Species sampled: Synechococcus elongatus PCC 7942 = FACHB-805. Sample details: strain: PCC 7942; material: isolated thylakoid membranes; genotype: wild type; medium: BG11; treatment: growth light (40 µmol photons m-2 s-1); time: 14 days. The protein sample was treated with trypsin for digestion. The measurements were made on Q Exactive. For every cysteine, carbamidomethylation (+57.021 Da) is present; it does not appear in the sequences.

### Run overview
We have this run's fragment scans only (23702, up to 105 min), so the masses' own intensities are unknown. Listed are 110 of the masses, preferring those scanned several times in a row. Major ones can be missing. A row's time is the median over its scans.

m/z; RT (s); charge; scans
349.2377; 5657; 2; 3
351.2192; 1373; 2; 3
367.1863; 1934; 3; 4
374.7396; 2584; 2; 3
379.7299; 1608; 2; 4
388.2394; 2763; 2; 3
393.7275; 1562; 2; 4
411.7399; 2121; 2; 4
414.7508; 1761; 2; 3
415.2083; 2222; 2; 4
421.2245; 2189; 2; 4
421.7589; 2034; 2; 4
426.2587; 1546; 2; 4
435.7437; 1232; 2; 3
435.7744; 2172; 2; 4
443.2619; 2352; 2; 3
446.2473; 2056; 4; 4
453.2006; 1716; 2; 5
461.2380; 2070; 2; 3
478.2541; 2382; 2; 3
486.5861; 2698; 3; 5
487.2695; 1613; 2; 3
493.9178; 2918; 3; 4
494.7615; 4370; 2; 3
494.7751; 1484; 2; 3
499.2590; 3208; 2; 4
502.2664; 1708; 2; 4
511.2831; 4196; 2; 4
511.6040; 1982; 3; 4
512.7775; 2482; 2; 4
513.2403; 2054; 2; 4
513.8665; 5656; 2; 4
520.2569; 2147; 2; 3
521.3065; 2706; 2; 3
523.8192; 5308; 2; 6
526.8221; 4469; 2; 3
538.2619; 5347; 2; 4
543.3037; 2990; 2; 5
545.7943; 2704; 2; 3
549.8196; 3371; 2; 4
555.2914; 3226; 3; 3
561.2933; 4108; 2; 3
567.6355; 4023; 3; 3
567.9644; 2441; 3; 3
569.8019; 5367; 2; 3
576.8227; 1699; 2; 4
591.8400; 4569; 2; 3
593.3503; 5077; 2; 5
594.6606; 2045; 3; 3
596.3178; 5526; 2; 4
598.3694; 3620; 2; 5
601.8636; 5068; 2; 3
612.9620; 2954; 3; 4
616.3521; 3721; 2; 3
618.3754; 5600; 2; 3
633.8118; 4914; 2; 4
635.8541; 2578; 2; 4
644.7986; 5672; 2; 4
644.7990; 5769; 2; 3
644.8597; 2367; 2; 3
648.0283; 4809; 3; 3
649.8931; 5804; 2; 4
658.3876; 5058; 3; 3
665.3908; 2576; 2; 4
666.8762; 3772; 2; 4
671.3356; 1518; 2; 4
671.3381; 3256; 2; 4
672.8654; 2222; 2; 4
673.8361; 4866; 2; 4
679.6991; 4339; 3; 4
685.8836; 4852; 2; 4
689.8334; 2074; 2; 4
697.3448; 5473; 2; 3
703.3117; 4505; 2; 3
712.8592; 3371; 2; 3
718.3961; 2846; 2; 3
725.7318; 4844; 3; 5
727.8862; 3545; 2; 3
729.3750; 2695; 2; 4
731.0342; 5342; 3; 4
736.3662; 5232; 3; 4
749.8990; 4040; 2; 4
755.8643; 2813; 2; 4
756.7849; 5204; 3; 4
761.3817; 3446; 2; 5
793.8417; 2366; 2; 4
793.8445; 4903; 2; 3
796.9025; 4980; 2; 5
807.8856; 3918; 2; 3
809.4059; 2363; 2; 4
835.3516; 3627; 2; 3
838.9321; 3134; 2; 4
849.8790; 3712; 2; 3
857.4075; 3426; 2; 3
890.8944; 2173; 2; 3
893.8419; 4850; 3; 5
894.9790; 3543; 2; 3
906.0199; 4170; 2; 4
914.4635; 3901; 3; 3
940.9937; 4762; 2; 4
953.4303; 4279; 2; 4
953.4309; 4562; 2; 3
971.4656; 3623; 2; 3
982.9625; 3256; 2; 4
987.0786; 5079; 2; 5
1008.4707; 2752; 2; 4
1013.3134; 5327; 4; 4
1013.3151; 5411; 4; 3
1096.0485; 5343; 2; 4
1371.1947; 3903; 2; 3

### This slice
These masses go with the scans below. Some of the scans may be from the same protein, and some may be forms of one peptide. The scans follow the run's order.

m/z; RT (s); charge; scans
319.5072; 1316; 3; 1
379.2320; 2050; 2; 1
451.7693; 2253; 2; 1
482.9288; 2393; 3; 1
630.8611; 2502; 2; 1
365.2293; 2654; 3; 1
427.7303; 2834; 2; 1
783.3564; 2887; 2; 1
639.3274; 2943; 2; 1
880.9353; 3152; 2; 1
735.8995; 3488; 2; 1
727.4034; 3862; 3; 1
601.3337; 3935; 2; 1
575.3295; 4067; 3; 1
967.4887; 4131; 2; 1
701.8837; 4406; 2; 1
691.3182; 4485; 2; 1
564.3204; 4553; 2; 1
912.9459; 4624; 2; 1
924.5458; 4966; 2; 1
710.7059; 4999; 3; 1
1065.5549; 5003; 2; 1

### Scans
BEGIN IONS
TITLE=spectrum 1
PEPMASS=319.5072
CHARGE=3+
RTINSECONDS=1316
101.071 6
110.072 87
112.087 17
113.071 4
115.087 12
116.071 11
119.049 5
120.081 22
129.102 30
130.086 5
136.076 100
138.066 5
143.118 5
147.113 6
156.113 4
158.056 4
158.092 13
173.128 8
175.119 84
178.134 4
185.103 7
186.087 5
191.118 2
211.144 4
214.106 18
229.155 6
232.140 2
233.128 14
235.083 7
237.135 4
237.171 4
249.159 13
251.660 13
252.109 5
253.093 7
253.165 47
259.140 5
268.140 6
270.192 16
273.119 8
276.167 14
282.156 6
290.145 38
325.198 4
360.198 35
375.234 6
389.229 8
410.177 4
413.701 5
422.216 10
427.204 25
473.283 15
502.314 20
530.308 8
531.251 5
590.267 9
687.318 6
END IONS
Best hit: LRPYHDR
Est. probability: 99%
Assignments: 175.119: y1, 290.145: y2, 427.204: y3, 214.106: y3 2+, 590.267: y4, 687.318: y5, 422.216: y6 2+, 270.192: b2, 530.308: b4, 158.092: y1-NH3, 273.119: y2-NH3, 410.177: y3-NH3, 413.701: y6-NH3 2+, 253.165: b2-NH3, 502.314: a4, 253.093: int HD, 110.072: imm H, 112.087: imm R-NH3, 136.076: imm Y

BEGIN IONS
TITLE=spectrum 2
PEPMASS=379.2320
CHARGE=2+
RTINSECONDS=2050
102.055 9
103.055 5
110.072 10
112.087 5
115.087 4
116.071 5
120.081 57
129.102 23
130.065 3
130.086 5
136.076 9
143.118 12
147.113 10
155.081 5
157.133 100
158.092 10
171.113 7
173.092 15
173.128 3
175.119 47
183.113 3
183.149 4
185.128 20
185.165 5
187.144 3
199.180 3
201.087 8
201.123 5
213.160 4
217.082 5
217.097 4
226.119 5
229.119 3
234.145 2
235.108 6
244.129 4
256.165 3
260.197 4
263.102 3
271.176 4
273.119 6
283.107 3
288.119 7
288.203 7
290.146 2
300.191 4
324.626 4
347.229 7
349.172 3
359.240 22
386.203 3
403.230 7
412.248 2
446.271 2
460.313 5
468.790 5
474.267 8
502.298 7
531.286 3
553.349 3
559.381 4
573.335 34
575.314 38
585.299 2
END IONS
Best hit: AIAVLDR
Est. probability: 95%
Assignments: 175.119: y1, 290.146: y2, 403.230: y3, 502.298: y4, 573.335: y5, 185.128: b2, 256.165: b3, 158.092: y1-NH3, 273.119: y2-NH3, 386.203: y3-NH3, 157.133: a2, 112.087: imm R-NH3

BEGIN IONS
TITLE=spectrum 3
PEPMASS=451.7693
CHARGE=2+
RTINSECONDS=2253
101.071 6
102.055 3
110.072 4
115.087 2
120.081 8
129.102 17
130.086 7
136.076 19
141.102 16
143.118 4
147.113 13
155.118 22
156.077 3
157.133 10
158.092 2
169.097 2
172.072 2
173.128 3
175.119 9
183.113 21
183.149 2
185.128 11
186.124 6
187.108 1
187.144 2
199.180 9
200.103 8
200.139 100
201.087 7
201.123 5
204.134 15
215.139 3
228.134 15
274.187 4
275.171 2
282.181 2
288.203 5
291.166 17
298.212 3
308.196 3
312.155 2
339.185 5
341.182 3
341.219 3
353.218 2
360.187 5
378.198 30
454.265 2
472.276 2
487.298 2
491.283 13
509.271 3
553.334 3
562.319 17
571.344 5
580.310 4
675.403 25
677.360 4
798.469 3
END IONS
Best hit: NILAISSGK
Est. probability: 99%
Assignments: 147.113: y1, 204.134: y2, 291.166: y3, 378.198: y4, 491.283: y5, 562.319: y6, 675.403: y7, 228.134: b2, 341.219: b3, 129.102: y1-H2O, 130.086: y1-NH3, 186.124: y2-H2O, 187.108: y2-NH3, 360.187: y4-H2O, 200.139: a2, 157.133: int LA-CO, 173.128: int IS-CO, 183.113: int IS-H2O, 185.128: int LA, 201.123: int IS, 298.212: int ILA

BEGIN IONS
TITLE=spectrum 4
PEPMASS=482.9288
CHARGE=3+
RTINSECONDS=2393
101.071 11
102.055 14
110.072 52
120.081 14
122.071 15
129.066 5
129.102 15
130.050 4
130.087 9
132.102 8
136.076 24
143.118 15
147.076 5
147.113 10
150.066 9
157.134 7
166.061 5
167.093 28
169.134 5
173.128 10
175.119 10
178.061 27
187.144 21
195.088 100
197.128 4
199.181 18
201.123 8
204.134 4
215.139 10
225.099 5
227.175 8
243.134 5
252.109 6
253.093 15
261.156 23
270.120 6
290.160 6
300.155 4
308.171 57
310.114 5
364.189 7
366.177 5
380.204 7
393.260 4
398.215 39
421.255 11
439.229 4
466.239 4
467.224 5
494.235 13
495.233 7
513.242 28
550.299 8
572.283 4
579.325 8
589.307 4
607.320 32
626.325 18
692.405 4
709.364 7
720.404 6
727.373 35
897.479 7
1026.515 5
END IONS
Best hit: GHLIEGITLDHGGK
Est. probability: 99%
Assignments: 147.113: y1, 204.134: y2, 261.156: y3, 398.215: y4, 513.242: y5, 626.325: y6, 727.373: y7, 364.189: y7 2+, 897.479: y9, 1026.515: y10, 195.088: b2, 308.171: b3, 421.255: b4, 550.299: b5, 607.320: b6, 720.404: b7, 129.102: y1-H2O, 130.087: y1-NH3, 380.204: y4-H2O, 495.233: y5-H2O, 709.364: y7-H2O, 290.160: b3-H2O, 589.307: b6-H2O, 167.093: a2, 393.260: a4, 579.325: a6, 692.405: a7, 187.144: int IT-CO, 197.128: int IT-H2O, 199.181: int LI-CO, 215.139: int IT, 225.099: int DH-CO, 227.175: int LI, 243.134: int IE, 252.109: int HGG, 253.093: int DH, 300.155: int IEG, 310.114: int DHG, 366.177: int LDH, 467.224: int TLDH, 102.055: imm E, 110.072: imm H

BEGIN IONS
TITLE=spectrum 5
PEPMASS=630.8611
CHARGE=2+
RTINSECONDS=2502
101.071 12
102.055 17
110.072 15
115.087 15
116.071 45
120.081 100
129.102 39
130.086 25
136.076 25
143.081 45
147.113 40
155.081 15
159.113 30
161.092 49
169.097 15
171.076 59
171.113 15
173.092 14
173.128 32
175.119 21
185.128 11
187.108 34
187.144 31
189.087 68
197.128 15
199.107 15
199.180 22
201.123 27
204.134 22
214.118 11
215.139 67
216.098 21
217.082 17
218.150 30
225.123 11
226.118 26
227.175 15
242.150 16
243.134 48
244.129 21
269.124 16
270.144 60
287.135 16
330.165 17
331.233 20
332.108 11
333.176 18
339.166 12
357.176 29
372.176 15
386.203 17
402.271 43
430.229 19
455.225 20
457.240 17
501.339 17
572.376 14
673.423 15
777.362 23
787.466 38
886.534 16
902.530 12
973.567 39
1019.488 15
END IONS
Best hit: STVSVNTAVALAK
Est. probability: 99%
Assignments: 147.113: y1, 218.150: y2, 331.233: y3, 402.271: y4, 501.339: y5, 572.376: y6, 673.423: y7, 787.466: y8, 886.534: y9, 973.567: y10, 189.087: b2, 129.102: y1-H2O, 130.086: y1-NH3, 201.123: y2-NH3, 171.076: b2-H2O, 270.144: b3-H2O, 357.176: b4-H2O, 161.092: a2, 242.150: int AVA, 269.124: int NTA-H2O, 287.135: int NTA, 386.203: int VNTA

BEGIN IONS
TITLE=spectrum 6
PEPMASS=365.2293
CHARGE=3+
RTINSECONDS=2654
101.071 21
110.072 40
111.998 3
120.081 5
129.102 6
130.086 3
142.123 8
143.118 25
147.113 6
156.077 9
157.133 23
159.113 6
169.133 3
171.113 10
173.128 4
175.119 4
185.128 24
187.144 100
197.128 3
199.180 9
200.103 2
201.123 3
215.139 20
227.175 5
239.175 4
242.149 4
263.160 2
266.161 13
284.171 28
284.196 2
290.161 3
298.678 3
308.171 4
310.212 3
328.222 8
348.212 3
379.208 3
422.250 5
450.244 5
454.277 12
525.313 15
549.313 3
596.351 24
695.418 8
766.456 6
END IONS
Best hit: TLLAVAAGLHK
Est. probability: 99%
Assignments: 147.113: y1, 284.171: y2, 454.277: y4, 525.313: y5, 263.160: y5 2+, 596.351: y6, 298.678: y6 2+, 695.418: y7, 348.212: y7 2+, 766.456: y8, 215.139: b2, 328.222: b3, 129.102: y1-H2O, 130.086: y1-NH3, 266.161: y2-H2O, 197.128: b2-H2O, 310.212: b3-H2O, 187.144: a2, 143.118: int AV-CO, 157.133: int LA-CO, 171.113: int AV, 185.128: int LA, 199.180: int LL-CO, 200.103: int AAG, 227.175: int LL, 242.149: int AVA, 284.196: int LAV, 308.171: int GLH, 379.208: int AGLH, 110.072: imm H

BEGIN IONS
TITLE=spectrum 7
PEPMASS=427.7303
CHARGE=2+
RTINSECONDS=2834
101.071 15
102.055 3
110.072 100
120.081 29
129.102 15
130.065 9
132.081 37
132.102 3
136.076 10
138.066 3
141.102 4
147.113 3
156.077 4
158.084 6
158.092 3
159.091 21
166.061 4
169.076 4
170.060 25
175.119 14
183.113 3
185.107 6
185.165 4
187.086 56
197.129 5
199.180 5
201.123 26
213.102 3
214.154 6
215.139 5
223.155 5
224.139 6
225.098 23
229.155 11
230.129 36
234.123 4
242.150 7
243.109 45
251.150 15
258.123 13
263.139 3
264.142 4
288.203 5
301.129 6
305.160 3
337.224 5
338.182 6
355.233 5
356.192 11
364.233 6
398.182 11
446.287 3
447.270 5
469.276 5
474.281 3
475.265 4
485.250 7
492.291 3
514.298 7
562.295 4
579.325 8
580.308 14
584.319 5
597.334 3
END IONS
Best hit: unassigned

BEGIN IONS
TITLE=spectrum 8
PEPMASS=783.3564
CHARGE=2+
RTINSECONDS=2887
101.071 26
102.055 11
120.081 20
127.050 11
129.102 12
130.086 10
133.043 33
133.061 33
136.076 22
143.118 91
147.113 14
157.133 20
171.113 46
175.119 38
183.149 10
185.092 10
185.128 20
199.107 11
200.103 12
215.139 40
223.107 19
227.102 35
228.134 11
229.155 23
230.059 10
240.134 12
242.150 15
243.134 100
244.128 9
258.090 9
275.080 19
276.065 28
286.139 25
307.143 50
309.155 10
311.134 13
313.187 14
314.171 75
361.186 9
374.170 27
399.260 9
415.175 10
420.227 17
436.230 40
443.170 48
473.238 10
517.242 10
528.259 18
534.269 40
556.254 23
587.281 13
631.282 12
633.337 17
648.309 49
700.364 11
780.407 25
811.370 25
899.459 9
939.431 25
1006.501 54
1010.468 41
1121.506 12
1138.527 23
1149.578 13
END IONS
Best hit: GIDCNPEFVNLCK
Est. probability: 99%
Assignments: 147.113: y1, 307.143: y2, 420.227: y3, 534.269: y4, 633.337: y5, 780.407: y6, 1006.501: y8, 171.113: b2, 286.139: b3, 129.102: y1-H2O, 130.086: y1-NH3, 517.242: y4-NH3, 143.118: a2, 361.186: int FVN, 374.170: int PEF, 473.238: int PEFV, 587.281: int PEFVN, 700.364: int PEFVNL, 102.055: imm E, 120.081: imm F, 133.043: imm C(cam)

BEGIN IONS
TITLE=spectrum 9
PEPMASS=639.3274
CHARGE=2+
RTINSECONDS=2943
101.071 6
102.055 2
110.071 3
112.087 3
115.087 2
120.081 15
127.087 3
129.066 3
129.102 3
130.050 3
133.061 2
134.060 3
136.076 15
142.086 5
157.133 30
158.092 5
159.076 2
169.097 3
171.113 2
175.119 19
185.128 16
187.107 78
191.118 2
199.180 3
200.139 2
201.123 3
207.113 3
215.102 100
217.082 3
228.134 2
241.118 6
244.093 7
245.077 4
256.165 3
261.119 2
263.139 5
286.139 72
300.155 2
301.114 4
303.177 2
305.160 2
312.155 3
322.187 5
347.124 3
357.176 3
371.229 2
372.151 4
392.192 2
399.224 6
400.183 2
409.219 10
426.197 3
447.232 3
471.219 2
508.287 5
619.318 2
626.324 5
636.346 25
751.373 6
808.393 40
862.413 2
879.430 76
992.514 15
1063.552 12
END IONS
Best hit: DVAIAGDQVSFR
Est. probability: 99%
Assignments: 175.119: y1, 322.187: y2, 409.219: y3, 508.287: y4, 636.346: y5, 751.373: y6, 808.393: y7, 879.430: y8, 992.514: y9, 1063.552: y10, 215.102: b2, 286.139: b3, 399.224: b4, 158.092: y1-NH3, 305.160: y2-NH3, 392.192: y3-NH3, 619.318: y5-NH3, 187.107: a2, 371.229: a4, 129.066: int AG, 157.133: int AI-CO, 171.113: int VA, 185.128: int AI, 200.139: int QV-CO, 228.134: int QV, 244.093: int DQ, 256.165: int AIA, 301.114: int GDQ, 357.176: int IAGD, 372.151: int AGDQ, 400.183: int GDQV, 101.071: imm Q, 112.087: imm R-NH3, 120.081: imm F

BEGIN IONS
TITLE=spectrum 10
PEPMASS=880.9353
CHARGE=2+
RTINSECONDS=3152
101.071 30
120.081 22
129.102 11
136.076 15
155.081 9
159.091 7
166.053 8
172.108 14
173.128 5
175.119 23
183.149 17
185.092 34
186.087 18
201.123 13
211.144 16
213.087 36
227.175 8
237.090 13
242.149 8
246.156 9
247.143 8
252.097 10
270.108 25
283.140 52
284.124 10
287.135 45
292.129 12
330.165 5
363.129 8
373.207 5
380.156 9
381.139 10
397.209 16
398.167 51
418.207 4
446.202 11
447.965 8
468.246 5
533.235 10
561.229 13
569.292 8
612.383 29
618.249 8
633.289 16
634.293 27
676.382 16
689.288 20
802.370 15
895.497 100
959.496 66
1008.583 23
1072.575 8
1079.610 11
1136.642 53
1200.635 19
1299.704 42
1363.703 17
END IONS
Best hit: DPGQYGALPADM[Oxidation]GIIAR
Est. probability: 99%
Assignments: 175.119: y1, 246.156: y2, 676.382: y6, 959.496: y9, 1072.575: y10, 1200.635: y12, 1363.703: y13, 213.087: b2, 270.108: b3, 398.167: b4, 561.229: b5, 618.249: b6, 689.288: b7, 802.370: b8, 612.383: y6-CH4SO, 895.497: y9-CH4SO, 1008.583: y10-CH4SO, 1136.642: y12-CH4SO, 1299.704: y13-CH4SO, 252.097: b3-H2O, 380.156: b4-H2O, 381.139: b4-NH3, 185.092: a2, 533.235: a5, 242.149: int GAL, 283.140: int PGQ, 284.124: int PAD, 292.129: int YGA, 397.209: int LPAD, 446.202: int PGQY, 101.071: imm Q, 136.076: imm Y

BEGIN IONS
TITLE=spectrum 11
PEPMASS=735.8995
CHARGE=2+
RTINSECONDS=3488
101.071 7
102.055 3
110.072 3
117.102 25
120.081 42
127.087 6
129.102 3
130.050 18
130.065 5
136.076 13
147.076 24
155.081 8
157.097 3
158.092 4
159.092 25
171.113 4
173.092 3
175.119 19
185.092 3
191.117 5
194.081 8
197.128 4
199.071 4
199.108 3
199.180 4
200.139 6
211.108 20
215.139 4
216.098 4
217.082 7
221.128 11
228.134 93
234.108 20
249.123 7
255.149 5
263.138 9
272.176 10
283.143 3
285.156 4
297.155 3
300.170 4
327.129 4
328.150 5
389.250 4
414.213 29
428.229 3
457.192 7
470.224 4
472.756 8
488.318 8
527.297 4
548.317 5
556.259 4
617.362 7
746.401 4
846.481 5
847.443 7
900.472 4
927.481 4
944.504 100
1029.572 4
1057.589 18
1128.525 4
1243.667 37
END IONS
Best hit: VQWLPTEEVTLR
Est. probability: 99%
Assignments: 175.119: y1, 389.250: y3, 488.318: y4, 617.362: y5, 746.401: y6, 847.443: y7, 944.504: y8, 472.756: y8 2+, 1057.589: y9, 1243.667: y10, 228.134: b2, 414.213: b3, 527.297: b4, 158.092: y1-NH3, 927.481: y8-NH3, 211.108: b2-NH3, 200.139: a2, 171.113: int PT-CO, 197.128: int TL-H2O, 199.108: int PT, 215.139: int TL, 272.176: int WL-CO, 300.170: int WL, 328.150: int PTE, 428.229: int QWL, 457.192: int PTEE, 556.259: int PTEEV, 101.071: imm Q, 102.055: imm E, 159.092: imm W

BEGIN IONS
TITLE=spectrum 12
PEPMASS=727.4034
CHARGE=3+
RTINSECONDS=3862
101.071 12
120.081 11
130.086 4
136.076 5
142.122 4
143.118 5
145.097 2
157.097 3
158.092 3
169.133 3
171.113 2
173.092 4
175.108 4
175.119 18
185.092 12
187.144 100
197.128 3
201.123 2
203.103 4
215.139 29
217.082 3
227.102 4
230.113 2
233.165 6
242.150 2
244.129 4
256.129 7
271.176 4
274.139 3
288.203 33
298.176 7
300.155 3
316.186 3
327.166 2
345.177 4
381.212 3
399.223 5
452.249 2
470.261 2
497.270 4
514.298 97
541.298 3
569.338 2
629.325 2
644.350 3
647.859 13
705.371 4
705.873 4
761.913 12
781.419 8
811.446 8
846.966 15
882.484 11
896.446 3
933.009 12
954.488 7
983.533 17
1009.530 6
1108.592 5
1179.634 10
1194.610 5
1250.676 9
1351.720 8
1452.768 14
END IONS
Best hit: TLTTAAVLDALRPVEDPELR
Est. probability: 99%
Assignments: 175.119: y1, 288.203: y2, 514.298: y4, 629.325: y5, 954.488: y8, 647.859: y11 2+, 705.371: y12 2+, 761.913: y13 2+, 811.446: y14 2+, 846.966: y15 2+, 933.009: y17 2+, 983.533: y18 2+, 215.139: b2, 316.186: b3, 882.484: b17 2+, 158.092: y1-NH3, 271.176: y2-NH3, 497.270: y4-NH3, 197.128: b2-H2O, 298.176: b3-H2O, 399.223: b4-H2O, 470.261: b5-H2O, 541.298: b6-H2O, 187.144: a2, 143.118: int AV-CO, 145.097: int TA-CO, 171.113: int AV, 173.092: int TA, 175.108: int TT-CO, 185.092: int TT-H2O, 203.103: int TT, 227.102: int PE, 242.150: int AAV, 244.129: int TAA, 256.129: int TTA-H2O, 274.139: int TTA, 300.155: int LDA, 345.177: int TTAA, 705.873: y12 2+ isotope

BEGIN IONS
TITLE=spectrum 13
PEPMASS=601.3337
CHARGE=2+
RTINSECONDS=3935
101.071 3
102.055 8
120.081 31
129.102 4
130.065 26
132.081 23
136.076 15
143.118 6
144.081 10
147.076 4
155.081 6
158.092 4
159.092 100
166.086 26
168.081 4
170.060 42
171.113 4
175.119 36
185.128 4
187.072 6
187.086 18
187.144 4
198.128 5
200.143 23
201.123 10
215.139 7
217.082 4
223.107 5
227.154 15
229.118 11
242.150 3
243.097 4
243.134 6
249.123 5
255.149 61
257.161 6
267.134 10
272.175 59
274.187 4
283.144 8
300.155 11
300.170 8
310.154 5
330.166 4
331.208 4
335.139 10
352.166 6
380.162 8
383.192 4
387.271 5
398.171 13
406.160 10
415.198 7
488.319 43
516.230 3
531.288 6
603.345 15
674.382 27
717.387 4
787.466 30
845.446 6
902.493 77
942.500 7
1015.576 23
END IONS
Best hit: WLDLADTLVR
Est. probability: 99%
Assignments: 175.119: y1, 274.187: y2, 387.271: y3, 488.319: y4, 603.345: y5, 674.382: y6, 787.466: y7, 902.493: y8, 1015.576: y9, 300.170: b2, 415.198: b3, 158.092: y1-NH3, 257.161: y2-NH3, 272.175: a2, 185.128: int LA, 187.072: int AD, 187.144: int TL-CO, 201.123: int LD-CO, 215.139: int TL, 217.082: int DT, 229.118: int LD, 300.155: int DLA, 330.166: int DTL, 159.092: imm W

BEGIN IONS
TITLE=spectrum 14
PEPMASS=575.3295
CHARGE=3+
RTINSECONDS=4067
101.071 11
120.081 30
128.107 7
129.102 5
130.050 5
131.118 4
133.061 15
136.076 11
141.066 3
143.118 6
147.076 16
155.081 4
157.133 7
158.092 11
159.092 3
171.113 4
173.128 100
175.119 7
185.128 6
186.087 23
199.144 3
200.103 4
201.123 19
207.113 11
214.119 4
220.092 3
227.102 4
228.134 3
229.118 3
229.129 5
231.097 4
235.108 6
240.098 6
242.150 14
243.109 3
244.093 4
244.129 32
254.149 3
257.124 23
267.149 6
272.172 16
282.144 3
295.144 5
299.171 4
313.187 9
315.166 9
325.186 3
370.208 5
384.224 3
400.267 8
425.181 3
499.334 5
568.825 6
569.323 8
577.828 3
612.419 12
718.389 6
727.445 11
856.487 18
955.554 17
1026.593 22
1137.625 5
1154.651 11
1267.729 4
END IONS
Best hit: SINAAIQAVEDLVKPR
Est. probability: 99%
Assignments: 175.119: y1, 272.172: y2, 400.267: y3, 499.334: y4, 612.419: y5, 727.445: y6, 856.487: y7, 955.554: y8, 1026.593: y9, 1154.651: y10, 577.828: y10 2+, 1267.729: y11, 201.123: b2, 315.166: b3, 158.092: y1-NH3, 1137.625: y10-NH3, 568.825: y10-H2O 2+, 718.389: b14-NH3 2+, 173.128: a2, 569.323: precursor-H2O 3+, 143.118: int AV-CO, 157.133: int AI-CO, 171.113: int AV, 185.128: int AI, 186.087: int NA, 200.103: int QA, 228.134: int IN, 229.118: int VE, 242.150: int IQ, 257.124: int NAA, 299.171: int INA, 313.187: int AIQ, 370.208: int INAA, 384.224: int AAIQ, 101.071: imm Q

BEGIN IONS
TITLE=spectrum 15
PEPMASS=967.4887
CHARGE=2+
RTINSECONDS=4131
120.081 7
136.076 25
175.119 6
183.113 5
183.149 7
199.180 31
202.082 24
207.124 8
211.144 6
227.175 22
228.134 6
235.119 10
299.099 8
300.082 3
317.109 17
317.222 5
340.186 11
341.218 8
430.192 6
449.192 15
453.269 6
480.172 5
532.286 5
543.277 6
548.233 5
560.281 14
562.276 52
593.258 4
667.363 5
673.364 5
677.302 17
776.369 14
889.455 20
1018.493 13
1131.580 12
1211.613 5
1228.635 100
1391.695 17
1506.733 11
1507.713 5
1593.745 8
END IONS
Best hit: LLNSDYPLEIVDLGCGR
Est. probability: 99%
Assignments: 175.119: y1, 449.192: y4, 562.276: y5, 677.302: y6, 776.369: y7, 889.455: y8, 1018.493: y9, 1131.580: y10, 1228.635: y11, 1391.695: y12, 1506.733: y13, 1593.745: y14, 227.175: b2, 341.218: b3, 543.277: b5, 1211.613: y11-NH3, 199.180: a2, 183.149: int PL-CO, 202.082: int NS, 211.144: int PL, 228.134: int LN, 299.099: int NSD-H2O, 317.109: int NSD, 340.186: int PLE, 430.192: int LNSD, 453.269: int PLEI, 480.172: int NSDY, 667.363: int PLEIVD, 136.076: imm Y

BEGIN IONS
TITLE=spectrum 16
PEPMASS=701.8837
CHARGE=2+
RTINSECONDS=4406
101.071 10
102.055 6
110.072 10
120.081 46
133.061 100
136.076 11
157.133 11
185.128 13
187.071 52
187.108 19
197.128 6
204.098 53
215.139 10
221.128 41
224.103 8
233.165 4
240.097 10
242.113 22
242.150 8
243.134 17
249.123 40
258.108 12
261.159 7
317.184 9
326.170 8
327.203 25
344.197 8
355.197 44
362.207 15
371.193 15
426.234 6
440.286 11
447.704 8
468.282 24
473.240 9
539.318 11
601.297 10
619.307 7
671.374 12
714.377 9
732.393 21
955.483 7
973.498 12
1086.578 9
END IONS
Best hit: TFLEQLPSGLIAN
Est. probability: 99%
Assignments: 133.061: y1, 204.098: y2, 317.184: y3, 671.374: y7, 249.123: b2, 362.207: b3, 619.307: b5, 732.393: b6, 973.498: b9, 1086.578: b10, 187.071: y2-NH3, 344.197: b3-H2O, 473.240: b4-H2O, 601.297: b5-H2O, 714.377: b6-H2O, 955.483: b9-H2O, 221.128: a2, 157.133: int IA-CO, 185.128: int IA, 215.139: int LE-CO, 224.103: int PSG-H2O, 233.165: int FL-CO, 240.097: int EQ-H2O, 242.113: int PSG, 242.150: int QL, 243.134: int LE, 258.108: int EQ, 261.159: int FL, 355.197: int LPSG, 371.193: int LEQ, 426.234: int QLPS, 468.282: int PSGLI, 539.318: int PSGLIA, 101.071: imm Q, 102.055: imm E, 120.081: imm F

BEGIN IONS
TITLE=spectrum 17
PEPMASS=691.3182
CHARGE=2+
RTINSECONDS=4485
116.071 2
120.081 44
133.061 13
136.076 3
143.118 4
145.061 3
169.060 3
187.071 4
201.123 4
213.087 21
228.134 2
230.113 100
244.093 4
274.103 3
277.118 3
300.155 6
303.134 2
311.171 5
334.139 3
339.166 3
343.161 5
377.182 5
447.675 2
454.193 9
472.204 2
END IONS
Best hit: EGGLDLSGEFFPN
Est. probability: 99%
Assignments: 133.061: y1, 230.113: y2, 377.182: y3, 187.071: b2, 244.093: b3, 472.204: b5, 213.087: y2-NH3, 169.060: b2-H2O, 339.166: b4-H2O, 454.193: b5-H2O, 145.061: int SG, 201.123: int LS, 228.134: int GGL, 274.103: int SGE, 277.118: int EF, 334.139: int GEF, 343.161: int GGLD, 120.081: imm F

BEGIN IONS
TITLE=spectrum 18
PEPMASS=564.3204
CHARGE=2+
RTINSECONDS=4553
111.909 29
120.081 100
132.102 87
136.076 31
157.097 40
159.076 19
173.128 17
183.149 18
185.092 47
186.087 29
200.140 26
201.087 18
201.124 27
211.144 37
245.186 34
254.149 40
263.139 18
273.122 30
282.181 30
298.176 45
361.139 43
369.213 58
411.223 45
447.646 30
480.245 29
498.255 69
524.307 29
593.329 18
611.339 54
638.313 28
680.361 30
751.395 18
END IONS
Best hit: SPLAELSANLL
Est. probability: 99%
Assignments: 132.102: y1, 245.186: y2, 185.092: b2, 298.176: b3, 369.213: b4, 498.255: b5, 611.339: b6, 480.245: b5-H2O, 593.329: b6-H2O, 680.361: b7-H2O, 751.395: b8-H2O, 157.097: a2, 159.076: int SA, 173.128: int LS-CO, 183.149: int PL-CO, 186.087: int AN, 201.087: int AE, 201.124: int LS, 211.144: int PL, 282.181: int PLA, 411.223: int PLAE, 524.307: int PLAEL

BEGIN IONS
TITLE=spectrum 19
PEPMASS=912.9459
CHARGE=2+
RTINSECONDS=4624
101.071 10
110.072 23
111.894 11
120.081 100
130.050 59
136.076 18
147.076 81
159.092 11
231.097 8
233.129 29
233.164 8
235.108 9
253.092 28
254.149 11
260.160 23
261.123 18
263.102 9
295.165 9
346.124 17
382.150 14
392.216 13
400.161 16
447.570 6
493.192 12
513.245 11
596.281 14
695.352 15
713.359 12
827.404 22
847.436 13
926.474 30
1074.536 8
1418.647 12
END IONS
Best hit: unidentified

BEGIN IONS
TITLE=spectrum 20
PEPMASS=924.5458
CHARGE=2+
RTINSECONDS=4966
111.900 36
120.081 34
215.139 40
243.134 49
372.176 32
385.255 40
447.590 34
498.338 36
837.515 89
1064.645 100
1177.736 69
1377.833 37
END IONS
Best hit: ELEVSLLGGIPLEIPLR
Est. probability: 99%
Assignments: 385.255: y3, 498.338: y4, 837.515: y7, 1064.645: y10, 1177.736: y11, 1377.833: y13, 243.134: b2, 372.176: b3, 215.139: a2

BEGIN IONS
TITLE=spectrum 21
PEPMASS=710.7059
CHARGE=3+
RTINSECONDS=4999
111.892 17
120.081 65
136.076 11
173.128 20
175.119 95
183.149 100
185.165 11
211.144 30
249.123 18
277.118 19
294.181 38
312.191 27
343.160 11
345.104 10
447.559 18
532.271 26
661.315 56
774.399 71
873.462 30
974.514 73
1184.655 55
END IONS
Best hit: FEDNDLVIPITVIEEIDR
Est. probability: 90%
Assignments: 175.119: y1, 532.271: y4, 661.315: y5, 774.399: y6, 873.462: y7, 974.514: y8, 1184.655: y10, 277.118: b2, 249.123: a2, 183.149: int IP-CO, 211.144: int IP, 294.181: int PIT-H2O, 312.191: int PIT, 343.160: int NDL, 345.104: int DND, 120.081: imm F

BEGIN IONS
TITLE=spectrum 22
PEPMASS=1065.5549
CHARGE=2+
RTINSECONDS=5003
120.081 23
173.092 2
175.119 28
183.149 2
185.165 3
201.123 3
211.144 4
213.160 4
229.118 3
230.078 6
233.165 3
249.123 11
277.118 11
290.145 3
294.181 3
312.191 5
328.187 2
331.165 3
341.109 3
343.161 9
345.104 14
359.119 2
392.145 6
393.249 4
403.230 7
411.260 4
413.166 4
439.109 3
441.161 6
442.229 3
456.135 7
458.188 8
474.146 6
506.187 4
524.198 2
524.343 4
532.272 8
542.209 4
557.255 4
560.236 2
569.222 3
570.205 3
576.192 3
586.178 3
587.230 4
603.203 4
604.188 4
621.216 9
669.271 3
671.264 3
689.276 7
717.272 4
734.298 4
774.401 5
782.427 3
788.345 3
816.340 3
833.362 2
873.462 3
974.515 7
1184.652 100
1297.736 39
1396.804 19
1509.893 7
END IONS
The same neutral mass as scan 21, in a different charge state and at about the same time. Shared peaks include that scan's b2, y1, y4, y6, y7, y8 and y10.
Best hit: FEDNDLVIPITVIEEIDR
Est. probability: 99%
Assignments: 175.119: y1, 290.145: y2, 403.230: y3, 532.272: y4, 774.401: y6, 873.462: y7, 974.515: y8, 1184.652: y10, 1297.736: y11, 1396.804: y12, 1509.893: y13, 277.118: b2, 392.145: b3, 506.187: b4, 621.216: b5, 734.298: b6, 833.362: b7, 603.203: b5-H2O, 604.188: b5-NH3, 717.272: b6-NH3, 816.340: b7-NH3, 249.123: a2, 183.149: int IP-CO, 185.165: int LV-CO, 201.123: int TV, 211.144: int IP, 213.160: int LV, 229.118: int DL, 230.078: int DN, 294.181: int PIT-H2O, 312.191: int PIT, 328.187: int DLV, 341.109: int EDN-H2O, 343.161: int NDL, 345.104: int DND, 359.119: int EDN, 411.260: int PITV, 442.229: int NDLV, 458.188: int DNDL, 474.146: int EDND, 524.343: int PITVI, 120.081: imm F

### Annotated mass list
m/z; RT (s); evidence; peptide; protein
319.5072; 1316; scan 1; LRPYHDR; Methyltransferase type 11 domain-containing protein (Q31LY6)
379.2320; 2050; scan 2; AIAVLDR; Pyruvate-flavodoxin oxidoreductase (Q31KK5)
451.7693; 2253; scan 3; NILAISSGK; Iron-sulfur cluster carrier protein (Q31P84)
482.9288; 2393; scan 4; GHLIEGITLDHGGK; gpsA
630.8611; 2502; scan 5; STVSVNTAVALAK; Iron-sulfur cluster carrier protein (Q31P84)
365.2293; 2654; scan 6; TLLAVAAGLHK; gpsA
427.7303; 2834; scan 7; unlabelled; -
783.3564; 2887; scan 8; GIDCNPEFVNLCK; Methyltransferase type 11 domain-containing protein (Q31LY6)
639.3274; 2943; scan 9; DVAIAGDQVSFR; Iron-sulfur cluster carrier protein (Q31P84)
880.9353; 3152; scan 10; DPGQYGALPADM[Oxidation]GIIAR; Methyltransferase type 11 domain-containing protein (Q31LY6)
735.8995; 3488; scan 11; VQWLPTEEVTLR; Methyltransferase type 11 domain-containing protein (Q31LY6)
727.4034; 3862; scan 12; TLTTAAVLDALRPVEDPELR; Iron-sulfur cluster carrier protein (Q31P84)
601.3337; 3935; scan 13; WLDLADTLVR; Pyruvate-flavodoxin oxidoreductase (Q31KK5)
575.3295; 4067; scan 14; SINAAIQAVEDLVKPR; Methyltransferase type 11 domain-containing protein (Q31LY6)
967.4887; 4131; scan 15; LLNSDYPLEIVDLGCGR; Methyltransferase type 11 domain-containing protein (Q31LY6)
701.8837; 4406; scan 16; TFLEQLPSGLIAN; gpsA
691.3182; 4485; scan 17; EGGLDLSGEFFPN; gpsA
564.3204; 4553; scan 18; SPLAELSANLL; gpsA
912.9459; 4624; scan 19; unlabelled; -
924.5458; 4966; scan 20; ELEVSLLGGIPLEIPLR; Iron-sulfur cluster carrier protein (Q31P84)
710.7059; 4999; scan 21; FEDNDLVIPITVIEEIDR; gpsA
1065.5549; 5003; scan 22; FEDNDLVIPITVIEEIDR; gpsA

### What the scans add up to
- Scans 1, 8, 10, 11, 14 and 15: 6 peptides of Methyltransferase type 11 domain-containing protein (Synpcc7942_1903, Q31LY6). These scans cover residues 48-63, 179-202, 218-230 and 343-371 of its 376 residues.
- Scans 2 and 13: 2 peptides of Pyruvate-flavodoxin oxidoreductase (Synpcc7942_2384, Q31KK5). These scans cover residues 325-331 and 964-973 of its 1196 residues.
- Scans 3, 5, 9, 12 and 20: 5 peptides of Iron-sulfur cluster carrier protein (Synpcc7942_1105, Q31P84). These scans cover residues 2-21, 32-43, 99-107, 113-125 and 299-315 of its 361 residues.
- Scans 4, 6, 16, 17, 18, 21 and 22: 6 peptides of Glycerol-3-phosphate dehydrogenase [NAD(P)+] (gpsA, A0A0H3K3Z4). These scans cover residues 350-367, 393-406, 415-427, 501-513, 586-596 and 760-770 of its 770 residues.